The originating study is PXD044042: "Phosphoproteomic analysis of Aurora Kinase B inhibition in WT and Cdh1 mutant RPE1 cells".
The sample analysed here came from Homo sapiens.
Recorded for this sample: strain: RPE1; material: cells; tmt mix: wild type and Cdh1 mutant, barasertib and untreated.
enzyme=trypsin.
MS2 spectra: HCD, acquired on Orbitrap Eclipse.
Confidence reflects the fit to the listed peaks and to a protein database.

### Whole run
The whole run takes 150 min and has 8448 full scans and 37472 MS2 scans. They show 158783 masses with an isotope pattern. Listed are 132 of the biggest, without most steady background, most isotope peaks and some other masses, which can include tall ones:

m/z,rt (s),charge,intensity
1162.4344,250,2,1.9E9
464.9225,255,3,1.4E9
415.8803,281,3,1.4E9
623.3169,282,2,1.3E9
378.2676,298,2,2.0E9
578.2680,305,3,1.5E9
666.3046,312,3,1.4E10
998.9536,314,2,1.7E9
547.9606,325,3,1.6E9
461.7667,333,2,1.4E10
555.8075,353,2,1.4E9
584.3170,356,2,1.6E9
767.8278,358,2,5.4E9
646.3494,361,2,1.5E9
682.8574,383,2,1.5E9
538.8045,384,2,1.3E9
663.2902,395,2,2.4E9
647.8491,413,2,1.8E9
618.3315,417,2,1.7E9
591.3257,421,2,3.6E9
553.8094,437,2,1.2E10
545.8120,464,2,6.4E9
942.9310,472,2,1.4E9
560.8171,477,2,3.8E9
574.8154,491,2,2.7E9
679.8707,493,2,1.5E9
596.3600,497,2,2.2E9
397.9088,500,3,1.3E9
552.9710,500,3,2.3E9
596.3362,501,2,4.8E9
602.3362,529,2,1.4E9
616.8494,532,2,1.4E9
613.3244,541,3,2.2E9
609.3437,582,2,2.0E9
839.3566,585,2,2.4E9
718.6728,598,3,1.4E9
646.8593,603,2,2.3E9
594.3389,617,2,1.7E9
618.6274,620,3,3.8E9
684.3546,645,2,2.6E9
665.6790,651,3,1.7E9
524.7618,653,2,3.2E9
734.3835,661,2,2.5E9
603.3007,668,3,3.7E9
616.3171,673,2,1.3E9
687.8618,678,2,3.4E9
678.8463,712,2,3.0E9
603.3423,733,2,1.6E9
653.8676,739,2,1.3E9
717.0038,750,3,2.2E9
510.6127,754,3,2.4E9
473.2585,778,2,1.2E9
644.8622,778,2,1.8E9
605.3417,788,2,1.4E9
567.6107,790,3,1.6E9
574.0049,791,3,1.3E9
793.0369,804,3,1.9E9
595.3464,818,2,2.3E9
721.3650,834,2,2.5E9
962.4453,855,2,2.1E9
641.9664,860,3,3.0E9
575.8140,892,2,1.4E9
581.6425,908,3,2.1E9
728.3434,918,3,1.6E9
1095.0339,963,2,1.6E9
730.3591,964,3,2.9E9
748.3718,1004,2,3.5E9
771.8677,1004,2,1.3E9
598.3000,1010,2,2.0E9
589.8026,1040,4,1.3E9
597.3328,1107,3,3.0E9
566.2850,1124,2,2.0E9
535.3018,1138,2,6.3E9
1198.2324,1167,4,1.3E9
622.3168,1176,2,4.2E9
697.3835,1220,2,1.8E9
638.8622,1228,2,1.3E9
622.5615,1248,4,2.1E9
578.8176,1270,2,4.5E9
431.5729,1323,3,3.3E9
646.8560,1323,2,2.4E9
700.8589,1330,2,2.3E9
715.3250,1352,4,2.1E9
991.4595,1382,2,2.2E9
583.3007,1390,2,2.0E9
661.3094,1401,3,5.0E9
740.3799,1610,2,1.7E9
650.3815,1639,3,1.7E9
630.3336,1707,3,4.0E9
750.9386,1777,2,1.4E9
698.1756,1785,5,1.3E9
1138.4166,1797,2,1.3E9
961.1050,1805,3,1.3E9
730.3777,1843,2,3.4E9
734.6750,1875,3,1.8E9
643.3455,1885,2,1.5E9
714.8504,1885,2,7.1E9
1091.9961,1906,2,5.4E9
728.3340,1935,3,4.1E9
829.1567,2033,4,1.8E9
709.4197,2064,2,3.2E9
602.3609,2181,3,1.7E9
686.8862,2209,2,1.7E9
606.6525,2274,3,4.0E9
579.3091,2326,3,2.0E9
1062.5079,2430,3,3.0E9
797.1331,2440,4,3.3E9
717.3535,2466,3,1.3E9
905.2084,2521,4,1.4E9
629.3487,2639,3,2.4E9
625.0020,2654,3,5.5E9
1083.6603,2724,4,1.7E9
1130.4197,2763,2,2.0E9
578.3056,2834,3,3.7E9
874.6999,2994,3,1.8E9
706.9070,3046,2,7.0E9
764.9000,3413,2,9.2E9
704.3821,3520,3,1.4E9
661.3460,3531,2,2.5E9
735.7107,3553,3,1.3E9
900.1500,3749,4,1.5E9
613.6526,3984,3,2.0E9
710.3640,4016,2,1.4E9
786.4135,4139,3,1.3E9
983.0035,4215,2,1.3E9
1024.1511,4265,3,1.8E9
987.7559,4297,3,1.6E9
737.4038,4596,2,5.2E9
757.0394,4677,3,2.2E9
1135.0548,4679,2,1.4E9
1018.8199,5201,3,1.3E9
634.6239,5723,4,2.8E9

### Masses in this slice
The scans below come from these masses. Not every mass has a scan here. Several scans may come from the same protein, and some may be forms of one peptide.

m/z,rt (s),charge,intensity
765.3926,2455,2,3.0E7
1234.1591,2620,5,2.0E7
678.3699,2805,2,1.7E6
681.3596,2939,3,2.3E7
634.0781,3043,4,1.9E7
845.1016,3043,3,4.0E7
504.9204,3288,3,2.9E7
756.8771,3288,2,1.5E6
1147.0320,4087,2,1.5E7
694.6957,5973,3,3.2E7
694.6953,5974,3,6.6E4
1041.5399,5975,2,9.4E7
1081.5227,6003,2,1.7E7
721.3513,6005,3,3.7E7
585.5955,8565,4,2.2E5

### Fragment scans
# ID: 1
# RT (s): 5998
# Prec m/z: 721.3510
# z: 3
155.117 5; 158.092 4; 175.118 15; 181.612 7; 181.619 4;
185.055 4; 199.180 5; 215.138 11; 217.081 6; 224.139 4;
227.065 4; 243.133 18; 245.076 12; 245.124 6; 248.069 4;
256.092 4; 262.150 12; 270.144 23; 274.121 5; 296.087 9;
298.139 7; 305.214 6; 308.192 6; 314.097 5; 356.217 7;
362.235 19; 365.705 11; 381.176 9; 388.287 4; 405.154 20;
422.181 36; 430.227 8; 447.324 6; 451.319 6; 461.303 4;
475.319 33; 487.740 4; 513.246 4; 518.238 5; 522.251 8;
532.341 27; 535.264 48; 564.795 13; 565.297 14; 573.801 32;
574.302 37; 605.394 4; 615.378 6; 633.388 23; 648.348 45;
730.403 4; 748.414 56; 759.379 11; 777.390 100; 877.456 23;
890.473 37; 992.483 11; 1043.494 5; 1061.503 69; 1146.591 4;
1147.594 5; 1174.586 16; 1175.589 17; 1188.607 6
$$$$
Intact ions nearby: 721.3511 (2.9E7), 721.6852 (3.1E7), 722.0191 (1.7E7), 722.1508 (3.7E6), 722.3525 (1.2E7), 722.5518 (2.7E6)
Top candidate: [TMTpro]-GLGTDEDS[Phospho]LIEIIC[Carbamidomethyl]SR
Assignment confidence: 0.99
Source protein: Annexin A2 (ANXA2, P07355) (or a close relative)
Matched peaks:
- 158.092: y1-NH3
- 175.118: y1
- 215.138: internal IE-CO
- 217.081: internal TD
- 227.065: internal DE-H2O
- 243.133: internal IE
- 245.076: internal DE
- 245.124: y2-NH3
- 248.069: internal C[Carbamidomethyl]S
- 262.150: y2
- 274.121: internal IC[Carbamidomethyl]
- 305.214: tag ion
- 356.217: internal LIE
- 362.235: b1
- 405.154: y3-NH3
- 422.181: y3
- 447.324: a2
- 475.319: b2
- 518.238: y4-NH3
- 532.341: b3
- 535.264: y4
- 605.394: a4
- 615.378: b4-H2O
- 633.388: b4
- 648.348: y5
- 730.403: b5-H2O
- 748.414: b5
- 759.379: y6-H2O
- 777.390: y6
- 877.456: b6
- 890.473: y7
- 992.483: b7
- 1061.503: b8-H3PO4
- 1174.586: b9-H3PO4
- 1175.589: b9-H3PO4 iso1

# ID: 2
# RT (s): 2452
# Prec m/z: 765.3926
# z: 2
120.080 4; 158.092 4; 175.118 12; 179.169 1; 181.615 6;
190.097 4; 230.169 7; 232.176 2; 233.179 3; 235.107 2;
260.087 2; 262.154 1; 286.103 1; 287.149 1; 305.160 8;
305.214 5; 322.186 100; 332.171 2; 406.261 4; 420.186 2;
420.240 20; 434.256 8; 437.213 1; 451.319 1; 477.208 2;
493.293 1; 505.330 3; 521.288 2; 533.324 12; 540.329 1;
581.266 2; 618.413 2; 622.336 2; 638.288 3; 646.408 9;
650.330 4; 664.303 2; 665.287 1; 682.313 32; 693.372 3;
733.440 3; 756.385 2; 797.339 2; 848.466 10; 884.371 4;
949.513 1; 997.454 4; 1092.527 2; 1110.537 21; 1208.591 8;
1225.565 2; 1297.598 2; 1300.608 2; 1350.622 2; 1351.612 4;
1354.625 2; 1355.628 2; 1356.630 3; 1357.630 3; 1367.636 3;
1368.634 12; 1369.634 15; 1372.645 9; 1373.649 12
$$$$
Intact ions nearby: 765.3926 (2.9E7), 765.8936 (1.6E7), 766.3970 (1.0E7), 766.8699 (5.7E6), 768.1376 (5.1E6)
Top candidate: [TMTpro]-DIISDTSGDFR
Assignment confidence: 0.99
Source protein: Annexin A2 (ANXA2, P07355) (or a close relative)
Matched peaks:
- 120.080: Imm-F
- 158.092: y1-NH3
- 175.118: y1
- 260.087: internal SGD
- 305.160: y2-NH3
- 305.214: tag ion
- 322.186: y2
- 420.186: y3-NH3
- 420.240: b1
- 437.213: y3
- 477.208: y4-NH3
- 505.330: a2
- 533.324: b2
- 581.266: y5
- 618.413: a3
- 646.408: b3
- 664.303: y6-H2O
- 665.287: y6-NH3
- 682.313: y6
- 733.440: b4
- 756.385: p-H2O++
- 797.339: y7
- 848.466: b5
- 884.371: y8
- 949.513: b6
- 997.454: y9
- 1092.527: y10-H2O
- 1110.537: y10
- 1208.591: b9

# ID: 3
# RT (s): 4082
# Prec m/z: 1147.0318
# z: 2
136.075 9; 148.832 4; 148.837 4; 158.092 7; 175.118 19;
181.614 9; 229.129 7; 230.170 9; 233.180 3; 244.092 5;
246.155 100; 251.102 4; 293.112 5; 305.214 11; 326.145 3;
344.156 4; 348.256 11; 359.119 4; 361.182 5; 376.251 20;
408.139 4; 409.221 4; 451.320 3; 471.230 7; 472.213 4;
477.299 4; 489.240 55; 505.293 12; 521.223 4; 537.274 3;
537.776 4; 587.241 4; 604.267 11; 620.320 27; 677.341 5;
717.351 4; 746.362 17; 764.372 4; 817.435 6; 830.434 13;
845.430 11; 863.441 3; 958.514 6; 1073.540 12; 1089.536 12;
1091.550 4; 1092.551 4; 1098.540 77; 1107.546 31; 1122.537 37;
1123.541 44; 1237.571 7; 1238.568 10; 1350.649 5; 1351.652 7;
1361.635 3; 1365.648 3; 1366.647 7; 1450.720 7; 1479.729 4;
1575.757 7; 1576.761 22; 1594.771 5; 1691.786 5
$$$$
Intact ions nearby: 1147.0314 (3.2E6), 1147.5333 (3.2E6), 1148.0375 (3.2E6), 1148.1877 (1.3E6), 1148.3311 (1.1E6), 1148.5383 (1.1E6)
Top candidate: [TMTpro]-AEDGS[Phospho]VIDYELIDQDAR
Assignment confidence: 0.99
Source protein: Annexin A2 (ANXA2, P07355)
Matched peaks:
- 136.075: Imm-Y
- 158.092: y1-NH3
- 175.118: y1
- 229.129: y2-NH3
- 244.092: internal DQ
- 246.155: y2
- 293.112: internal YE
- 305.214: tag ion
- 344.156: y3-NH3
- 348.256: a1
- 359.119: internal DQD
- 361.182: y3
- 376.251: b1
- 408.139: internal DYE
- 471.230: y4-H2O
- 472.213: y4-NH3
- 477.299: a2
- 489.240: y4
- 505.293: b2
- 521.223: internal IDYE
- 587.241: y5-NH3
- 604.267: y5
- 620.320: b3
- 677.341: b4
- 717.351: y6
- 746.362: b5-H3PO4
- 830.434: y7
- 845.430: b6-H3PO4
- 958.514: b7-H3PO4
- 1073.540: b8-H3PO4
- 1122.537: y9
- 1123.541: y9 iso1
- 1237.571: y10
- 1238.568: y10 iso1
- 1350.649: y11
- 1351.652: y11 iso1
- 1365.648: b10-H3PO4
- 1575.757: y14-H3PO4

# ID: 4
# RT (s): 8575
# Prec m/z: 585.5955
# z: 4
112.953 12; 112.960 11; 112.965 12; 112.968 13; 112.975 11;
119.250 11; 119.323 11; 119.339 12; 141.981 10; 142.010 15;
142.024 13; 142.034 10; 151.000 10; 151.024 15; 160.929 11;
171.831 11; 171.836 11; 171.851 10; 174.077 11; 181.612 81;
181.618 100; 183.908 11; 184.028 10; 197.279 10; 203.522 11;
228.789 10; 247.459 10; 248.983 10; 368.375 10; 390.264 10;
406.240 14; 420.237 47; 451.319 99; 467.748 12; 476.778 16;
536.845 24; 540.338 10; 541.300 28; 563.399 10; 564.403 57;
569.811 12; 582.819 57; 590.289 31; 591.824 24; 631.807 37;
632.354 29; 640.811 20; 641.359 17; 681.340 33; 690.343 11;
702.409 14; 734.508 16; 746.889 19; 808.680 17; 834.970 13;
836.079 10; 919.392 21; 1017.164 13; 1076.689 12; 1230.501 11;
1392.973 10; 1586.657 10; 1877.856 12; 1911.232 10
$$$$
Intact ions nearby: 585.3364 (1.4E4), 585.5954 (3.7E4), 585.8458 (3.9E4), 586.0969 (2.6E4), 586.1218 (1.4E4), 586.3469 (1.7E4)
Top candidate: [TMTpro]-SALS[Phospho]GHLETVILGLLK[TMTpro]
Assignment confidence: 0.65
Could also be: [TMTpro]-S[Phospho]ALSGHLETVILGLLK[TMTpro] (prob. 0.35)
Positional isomers that this scan does not fully resolve.
Source protein: Annexin A2 (ANXA2, P07355) (or a close relative)
Matched peaks (best match):
- 420.237: b6-H3PO4++
- 451.319: y1
- 476.778: b7-H3PO4++
- 541.300: b8-H3PO4++
- 564.403: y2
- 590.289: b8++
- 591.824: b9-H3PO4++
- 631.807: b9-H2O++
- 640.811: b9++
- 641.359: b10-H3PO4++
- 681.340: b10-H2O++
- 690.343: b10++
- 702.409: b5-H3PO4
- 734.508: y4
- 746.889: b11++

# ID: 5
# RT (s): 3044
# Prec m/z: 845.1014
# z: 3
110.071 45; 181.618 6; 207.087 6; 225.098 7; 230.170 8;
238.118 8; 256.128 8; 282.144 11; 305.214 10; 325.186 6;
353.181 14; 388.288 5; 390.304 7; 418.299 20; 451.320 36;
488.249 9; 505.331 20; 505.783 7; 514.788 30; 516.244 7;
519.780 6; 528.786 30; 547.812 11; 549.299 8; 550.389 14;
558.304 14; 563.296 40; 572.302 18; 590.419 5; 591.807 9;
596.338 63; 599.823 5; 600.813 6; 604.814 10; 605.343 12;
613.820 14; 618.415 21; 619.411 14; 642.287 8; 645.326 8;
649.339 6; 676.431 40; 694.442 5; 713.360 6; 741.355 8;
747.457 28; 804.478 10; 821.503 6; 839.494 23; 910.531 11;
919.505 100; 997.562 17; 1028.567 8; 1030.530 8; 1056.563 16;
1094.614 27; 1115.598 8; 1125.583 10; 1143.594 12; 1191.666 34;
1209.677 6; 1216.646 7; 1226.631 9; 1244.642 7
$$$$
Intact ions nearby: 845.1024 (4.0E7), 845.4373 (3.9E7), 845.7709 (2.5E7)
Top candidate: [TMTpro]-LSLEGDHSTPPSAYGS[Phospho]VK[TMTpro]
Assignment confidence: 0.99
Source protein: Annexin A2 (ANXA2, P07355) (or a close relative)
Matched peaks:
- 110.071: Imm-H
- 207.087: internal HS-H2O
- 225.098: internal HS
- 238.118: internal PSA-H2O
- 256.128: internal PSA
- 282.144: internal PPS
- 305.214: tag ion
- 353.181: internal PPSA
- 390.304: a1
- 418.299: b1
- 451.320: y1
- 505.331: b2
- 516.244: internal PPSAY
- 519.780: b7-H2O++
- 528.786: b7++
- 547.812: y8-H3PO4++
- 550.389: y2
- 563.296: b8-H2O++
- 572.302: b8++
- 590.419: a3
- 596.338: y9-H3PO4++
- 613.820: b9-H2O++
- 618.415: b3
- 619.411: y3-H3PO4
- 645.326: y9++
- 676.431: y4-H3PO4
- 747.457: b4
- 804.478: b5
- 839.494: y5-H3PO4
- 910.531: y6-H3PO4
- 919.505: b6
- 997.562: y7-H3PO4
- 1028.567: a7
- 1056.563: b7
- 1094.614: y8-H3PO4
- 1115.598: a8
- 1125.583: b8-H2O
- 1143.594: b8
- 1191.666: y9-H3PO4
- 1216.646: a9
- 1226.631: b9-H2O
- 1244.642: b9

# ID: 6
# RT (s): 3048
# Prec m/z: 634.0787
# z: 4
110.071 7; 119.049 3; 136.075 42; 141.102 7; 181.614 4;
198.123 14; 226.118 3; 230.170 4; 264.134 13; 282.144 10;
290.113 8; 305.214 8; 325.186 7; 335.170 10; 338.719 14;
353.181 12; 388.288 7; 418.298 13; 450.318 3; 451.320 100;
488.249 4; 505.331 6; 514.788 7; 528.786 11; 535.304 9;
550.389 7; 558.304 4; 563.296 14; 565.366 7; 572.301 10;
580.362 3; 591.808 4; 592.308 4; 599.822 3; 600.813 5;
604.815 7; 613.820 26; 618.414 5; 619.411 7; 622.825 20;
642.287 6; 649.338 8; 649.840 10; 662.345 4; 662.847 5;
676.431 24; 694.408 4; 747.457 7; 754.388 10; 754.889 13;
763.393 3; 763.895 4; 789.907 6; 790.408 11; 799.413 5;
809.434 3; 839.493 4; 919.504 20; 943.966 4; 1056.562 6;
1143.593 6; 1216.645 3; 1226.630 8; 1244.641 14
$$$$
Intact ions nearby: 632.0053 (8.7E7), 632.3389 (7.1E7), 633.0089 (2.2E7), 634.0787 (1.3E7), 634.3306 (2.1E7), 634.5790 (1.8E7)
The same neutral mass as scan 5, in a different charge state and at about the same time. Shared peaks include that scan's b6, b7, b7++, b8, b8++, b9, y1 and y2.
Top candidate: [TMTpro]-LSLEGDHSTPPSAYGS[Phospho]VK[TMTpro]
Assignment confidence: 0.99
Source protein: Annexin A2 (ANXA2, P07355) (or a close relative)
Matched peaks:
- 110.071: Imm-H
- 136.075: Imm-Y
- 264.134: internal PPS-H2O
- 282.144: internal PPS
- 305.214: tag ion
- 338.719: y4-H3PO4++
- 353.181: internal PPSA
- 418.298: b1
- 451.320: y1
- 505.331: b2
- 528.786: b7++
- 550.389: y2
- 563.296: b8-H2O++
- 572.301: b8++
- 613.820: b9-H2O++
- 618.414: b3
- 619.411: y3-H3PO4
- 622.825: b9++
- 662.345: b10-H2O++
- 662.847: b10-H2O++ iso1
- 676.431: y4-H3PO4
- 747.457: b4
- 754.388: b12-H2O++
- 754.889: b12-H2O++ iso1
- 763.393: b12++
- 763.895: b12++ iso1
- 789.907: b13-H2O++
- 790.408: b13-H2O++ iso1
- 839.493: y5-H3PO4
- 919.504: b6
- 1056.562: b7
- 1143.593: b8
- 1216.645: a9
- 1226.630: b9-H2O
- 1244.641: b9

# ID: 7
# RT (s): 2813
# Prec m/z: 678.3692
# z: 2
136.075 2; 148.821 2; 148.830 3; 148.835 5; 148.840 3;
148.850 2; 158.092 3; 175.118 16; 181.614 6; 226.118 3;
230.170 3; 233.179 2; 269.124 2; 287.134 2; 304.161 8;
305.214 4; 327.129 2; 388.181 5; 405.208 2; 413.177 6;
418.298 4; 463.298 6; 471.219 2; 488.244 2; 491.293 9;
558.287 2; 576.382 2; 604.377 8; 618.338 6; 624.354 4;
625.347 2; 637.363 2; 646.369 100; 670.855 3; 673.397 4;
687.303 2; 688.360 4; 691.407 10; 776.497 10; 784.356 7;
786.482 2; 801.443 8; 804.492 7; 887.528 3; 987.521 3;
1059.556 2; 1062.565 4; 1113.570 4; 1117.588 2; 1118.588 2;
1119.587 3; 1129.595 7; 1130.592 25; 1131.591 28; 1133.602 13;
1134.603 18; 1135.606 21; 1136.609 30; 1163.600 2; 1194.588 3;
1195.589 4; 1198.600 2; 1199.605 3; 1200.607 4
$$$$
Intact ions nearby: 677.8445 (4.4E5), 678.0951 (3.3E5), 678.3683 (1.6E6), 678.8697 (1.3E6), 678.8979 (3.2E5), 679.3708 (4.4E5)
Top candidate: [TMTpro]-WISIM[Oxidation]TER
Assignment confidence: 0.99
Source protein: Annexin A2 (ANXA2, P07355) (or a close relative)
Matched peaks:
- 158.092: y1-NH3
- 175.118: y1
- 287.134: y2-NH3
- 304.161: y2
- 305.214: tag ion
- 388.181: y3-NH3
- 405.208: y3
- 463.298: a1
- 488.244: y4-CH4SO
- 491.293: b1
- 576.382: a2
- 604.377: b2
- 646.369: p-CH4SO++
- 673.397: b3-H2O
- 688.360: y6-CH4SO
- 691.407: b3
- 776.497: a4
- 786.482: b4-H2O
- 801.443: y7-CH4SO
- 804.492: b4
- 887.528: b5-CH4SO
- 1163.600: b7-H2O

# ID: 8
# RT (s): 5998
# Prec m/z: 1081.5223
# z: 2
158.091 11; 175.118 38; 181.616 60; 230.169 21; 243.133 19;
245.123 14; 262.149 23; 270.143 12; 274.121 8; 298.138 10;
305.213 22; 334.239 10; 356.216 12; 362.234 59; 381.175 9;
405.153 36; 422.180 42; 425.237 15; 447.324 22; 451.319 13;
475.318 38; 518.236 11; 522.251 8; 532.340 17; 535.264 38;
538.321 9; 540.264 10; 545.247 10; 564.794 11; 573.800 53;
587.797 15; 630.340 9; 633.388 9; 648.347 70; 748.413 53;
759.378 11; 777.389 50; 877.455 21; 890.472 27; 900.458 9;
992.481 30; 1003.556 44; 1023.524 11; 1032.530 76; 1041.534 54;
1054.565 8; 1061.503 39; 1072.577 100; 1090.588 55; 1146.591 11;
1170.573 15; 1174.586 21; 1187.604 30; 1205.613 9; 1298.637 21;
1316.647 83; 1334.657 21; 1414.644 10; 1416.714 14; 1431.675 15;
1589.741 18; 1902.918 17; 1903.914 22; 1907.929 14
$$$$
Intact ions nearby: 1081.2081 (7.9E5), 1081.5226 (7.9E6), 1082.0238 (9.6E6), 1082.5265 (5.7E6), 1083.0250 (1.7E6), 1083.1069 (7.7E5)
The same neutral mass as scan 1, in a different charge state and at about the same time. Shared peaks include that scan's b7, y1, y2, y3, y4, y5, y6 and y7.
Top candidate: [TMTpro]-GLGTDEDS[Phospho]LIEIIC[Carbamidomethyl]SR
Assignment confidence: 0.99
Source protein: Annexin A2 (ANXA2, P07355) (or a close relative)
Matched peaks:
- 158.091: y1-NH3
- 175.118: y1
- 243.133: internal IE
- 245.123: y2-NH3
- 262.149: y2
- 274.121: internal IC[Carbamidomethyl]
- 305.213: tag ion
- 334.239: a1
- 356.216: internal LIE
- 362.234: b1
- 405.153: y3-NH3
- 422.180: y3
- 447.324: a2
- 475.318: b2
- 518.236: y4-NH3
- 532.340: b3
- 535.264: y4
- 630.340: y5-H2O
- 633.388: b4
- 648.347: y5
- 748.413: b5
- 759.378: y6-H2O
- 777.389: y6
- 877.455: b6
- 890.472: y7
- 992.481: b7
- 1003.556: y8
- 1032.530: p-H3PO4++
- 1061.503: b8-H3PO4
- 1072.577: y9-H3PO4
- 1174.586: b9-H3PO4
- 1187.604: y10-H3PO4
- 1316.647: y11-H3PO4
- 1416.714: b11-H3PO4
- 1431.675: y12-H3PO4
- 1589.741: y14-H3PO4

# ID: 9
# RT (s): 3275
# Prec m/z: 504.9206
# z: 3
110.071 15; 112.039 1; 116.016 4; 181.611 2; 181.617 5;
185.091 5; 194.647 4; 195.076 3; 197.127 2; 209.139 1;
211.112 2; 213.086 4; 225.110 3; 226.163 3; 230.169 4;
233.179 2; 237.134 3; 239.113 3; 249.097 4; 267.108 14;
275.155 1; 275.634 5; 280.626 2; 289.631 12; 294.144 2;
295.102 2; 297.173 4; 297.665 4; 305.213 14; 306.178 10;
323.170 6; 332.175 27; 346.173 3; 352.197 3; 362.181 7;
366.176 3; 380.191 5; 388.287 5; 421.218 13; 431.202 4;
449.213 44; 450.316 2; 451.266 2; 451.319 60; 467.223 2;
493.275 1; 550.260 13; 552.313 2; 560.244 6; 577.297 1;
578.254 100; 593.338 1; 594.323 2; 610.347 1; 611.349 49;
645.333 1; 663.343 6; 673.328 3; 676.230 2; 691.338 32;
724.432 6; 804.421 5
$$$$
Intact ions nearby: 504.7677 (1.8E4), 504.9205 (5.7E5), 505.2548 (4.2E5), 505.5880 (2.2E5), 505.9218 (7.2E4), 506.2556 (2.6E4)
Top candidate: [Acetyl]-S[Phospho]TVHEILC[Carbamidomethyl]K[TMTpro]
Assignment confidence: 0.90
Could also be: [Acetyl]-ST[Phospho]VHEILC[Carbamidomethyl]K[TMTpro] (prob. 0.10)
Positional isomers that this scan does not fully resolve.
Source protein: Annexin A2 (ANXA2, P07355) (or a close relative)
Matched peaks (best match):
- 110.071: Imm-H
- 209.139: internal VH-CO
- 213.086: b2-H3PO4
- 225.110: b4-H3PO4++
- 226.163: y1++
- 237.134: internal VH
- 239.113: internal HE-CO
- 249.097: internal HE-H2O
- 267.108: internal HE
- 289.631: b5-H3PO4++
- 297.665: y2-NH3++
- 305.213: tag ion
- 306.178: y2++
- 346.173: b6-H3PO4++
- 362.181: internal HEI-H2O
- 366.176: internal VHE
- 380.191: internal HEI
- 449.213: b4-H3PO4
- 451.319: y1
- 467.223: internal TVHE
- 493.275: internal HEIL
- 552.313: y6++
- 578.254: b5-H3PO4
- 593.338: y7-NH3++
- 594.323: y2-NH3
- 611.349: y2
- 676.230: b5
- 691.338: b6-H3PO4
- 724.432: y3
- 804.421: b7-H3PO4

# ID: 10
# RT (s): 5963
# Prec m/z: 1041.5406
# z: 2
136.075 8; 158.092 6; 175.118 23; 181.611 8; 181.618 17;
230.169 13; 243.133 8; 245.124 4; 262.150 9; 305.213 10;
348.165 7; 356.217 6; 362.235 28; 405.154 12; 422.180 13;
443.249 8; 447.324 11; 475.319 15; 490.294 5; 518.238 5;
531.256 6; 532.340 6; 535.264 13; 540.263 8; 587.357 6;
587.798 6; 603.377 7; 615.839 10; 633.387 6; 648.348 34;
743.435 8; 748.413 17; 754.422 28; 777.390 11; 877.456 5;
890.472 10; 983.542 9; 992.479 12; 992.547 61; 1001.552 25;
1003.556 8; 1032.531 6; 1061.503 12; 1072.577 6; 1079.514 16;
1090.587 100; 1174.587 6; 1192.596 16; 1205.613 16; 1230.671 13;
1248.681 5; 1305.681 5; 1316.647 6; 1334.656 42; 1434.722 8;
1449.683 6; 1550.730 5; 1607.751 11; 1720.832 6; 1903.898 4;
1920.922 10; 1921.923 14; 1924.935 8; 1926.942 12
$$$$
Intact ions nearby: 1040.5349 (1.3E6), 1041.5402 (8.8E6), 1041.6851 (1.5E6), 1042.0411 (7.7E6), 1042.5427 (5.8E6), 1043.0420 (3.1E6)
Compared with scan 8, this peptide measures about 79.96 Da lighter. Shared peaks include that scan's y1, y2, y3, y4, y5, y6, y7 and y8.
Top candidate: [TMTpro]-GLGTDEDSLIEIIC[Carbamidomethyl]SR
Assignment confidence: 0.99
Source protein: Annexin A2 (ANXA2, P07355) (or a close relative)
Matched peaks:
- 158.092: y1-NH3
- 175.118: y1
- 243.133: internal IE
- 245.124: y2-NH3
- 262.150: y2
- 305.213: tag ion
- 356.217: internal LIE
- 362.235: b1
- 405.154: y3-NH3
- 422.180: y3
- 443.249: internal SLIE
- 447.324: a2
- 475.319: b2
- 518.238: y4-NH3
- 532.340: b3
- 535.264: y4
- 633.387: b4
- 648.348: y5
- 748.413: b5
- 777.390: y6
- 877.456: b6
- 890.472: y7
- 992.479: b7
- 1003.556: y8
- 1032.531: p-H2O++
- 1061.503: b8-H2O
- 1072.577: y9-H2O
- 1079.514: b8
- 1090.587: y9
- 1174.587: b9-H2O
- 1192.596: b9
- 1205.613: y10
- 1305.681: b10
- 1316.647: y11-H2O
- 1334.656: y11
- 1434.722: b11
- 1449.683: y12
- 1550.730: y13
- 1607.751: y14
- 1720.832: y15

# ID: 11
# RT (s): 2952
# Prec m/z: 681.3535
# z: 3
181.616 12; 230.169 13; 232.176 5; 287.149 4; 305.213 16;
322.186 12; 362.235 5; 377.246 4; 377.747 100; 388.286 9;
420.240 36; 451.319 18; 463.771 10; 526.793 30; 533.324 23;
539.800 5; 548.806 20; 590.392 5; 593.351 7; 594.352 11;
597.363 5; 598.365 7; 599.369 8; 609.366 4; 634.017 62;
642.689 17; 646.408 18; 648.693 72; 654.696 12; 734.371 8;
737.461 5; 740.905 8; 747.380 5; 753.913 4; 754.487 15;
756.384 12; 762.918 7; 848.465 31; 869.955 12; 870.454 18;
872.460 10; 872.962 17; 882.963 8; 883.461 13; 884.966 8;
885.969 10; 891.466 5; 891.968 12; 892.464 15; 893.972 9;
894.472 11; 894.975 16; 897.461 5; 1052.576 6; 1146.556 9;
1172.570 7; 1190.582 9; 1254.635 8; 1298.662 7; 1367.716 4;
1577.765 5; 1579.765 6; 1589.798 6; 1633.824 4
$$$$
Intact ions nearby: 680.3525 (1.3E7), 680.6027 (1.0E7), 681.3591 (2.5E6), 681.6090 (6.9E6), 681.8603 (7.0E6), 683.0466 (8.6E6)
Relative to scan 2, the neutral mass is about 512.27 Da heavier. The peaks in common include that scan's b1, b2, b3 and b5.
Top candidate: [TMTpro]-DIISDTS[Phospho]GDFRK[TMTpro]
Assignment confidence: 0.75
Could also be: [TMTpro]-DIISDT[Phospho]SGDFRK[TMTpro] (prob. 0.25)
Positional isomers that this scan does not fully resolve.
Source protein: Annexin A2 (ANXA2, P07355) (or a close relative)
Matched peaks (best match):
- 305.213: tag ion
- 377.747: y3++
- 420.240: b1
- 451.319: y1
- 463.771: y5++
- 533.324: b2
- 548.806: y7-H3PO4++
- 590.392: y2-NH3
- 646.408: b3
- 648.693: p-H3PO4+++
- 737.461: y3-NH3
- 747.380: b11-H3PO4++
- 754.487: y3
- 762.918: y11-H3PO4++
- 848.465: b5
- 1190.582: b9-H3PO4
- 1298.662: y9-H3PO4

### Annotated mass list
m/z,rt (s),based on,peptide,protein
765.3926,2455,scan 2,[TMTpro]-DIISDTSGDFR,ANXA2 (or a close relative)
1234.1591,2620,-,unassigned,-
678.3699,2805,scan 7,[TMTpro]-WISIM[Oxidation]TER,ANXA2 (or a close relative)
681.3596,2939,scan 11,[TMTpro]-DIISDTS[Phospho]GDFRK[TMTpro] (site uncertain),ANXA2 (or a close relative)
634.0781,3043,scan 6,[TMTpro]-LSLEGDHSTPPSAYGS[Phospho]VK[TMTpro],ANXA2 (or a close relative)
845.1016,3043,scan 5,[TMTpro]-LSLEGDHSTPPSAYGS[Phospho]VK[TMTpro],ANXA2 (or a close relative)
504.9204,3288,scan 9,[Acetyl]-S[Phospho]TVHEILC[Carbamidomethyl]K[TMTpro] (site uncertain),ANXA2 (or a close relative)
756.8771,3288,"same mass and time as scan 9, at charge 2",[Acetyl]-S[Phospho]TVHEILC[Carbamidomethyl]K[TMTpro] (site uncertain),ANXA2 (or a close relative)
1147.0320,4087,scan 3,[TMTpro]-AEDGS[Phospho]VIDYELIDQDAR,ANXA2
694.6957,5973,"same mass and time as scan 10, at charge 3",[TMTpro]-GLGTDEDSLIEIIC[Carbamidomethyl]SR,ANXA2 (or a close relative)
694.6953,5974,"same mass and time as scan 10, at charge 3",[TMTpro]-GLGTDEDSLIEIIC[Carbamidomethyl]SR,ANXA2 (or a close relative)
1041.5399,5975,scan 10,[TMTpro]-GLGTDEDSLIEIIC[Carbamidomethyl]SR,ANXA2 (or a close relative)
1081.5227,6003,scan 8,[TMTpro]-GLGTDEDS[Phospho]LIEIIC[Carbamidomethyl]SR,ANXA2 (or a close relative)
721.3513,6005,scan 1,[TMTpro]-GLGTDEDS[Phospho]LIEIIC[Carbamidomethyl]SR,ANXA2 (or a close relative)
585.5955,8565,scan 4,[TMTpro]-SALS[Phospho]GHLETVILGLLK[TMTpro] (site uncertain),ANXA2 (or a close relative)

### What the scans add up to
- Scans 1, 2, 3, 4, 5, 6, 7, 8, 9, 10 and 11: 8 peptides of Annexin A2 (ANXA2, P07355). These scans cover residues 2-28, 89-104, 120-135, 158-169, 180-196 and 213-220 of its 339 residues. 7 of the peptides could also come from a close relative.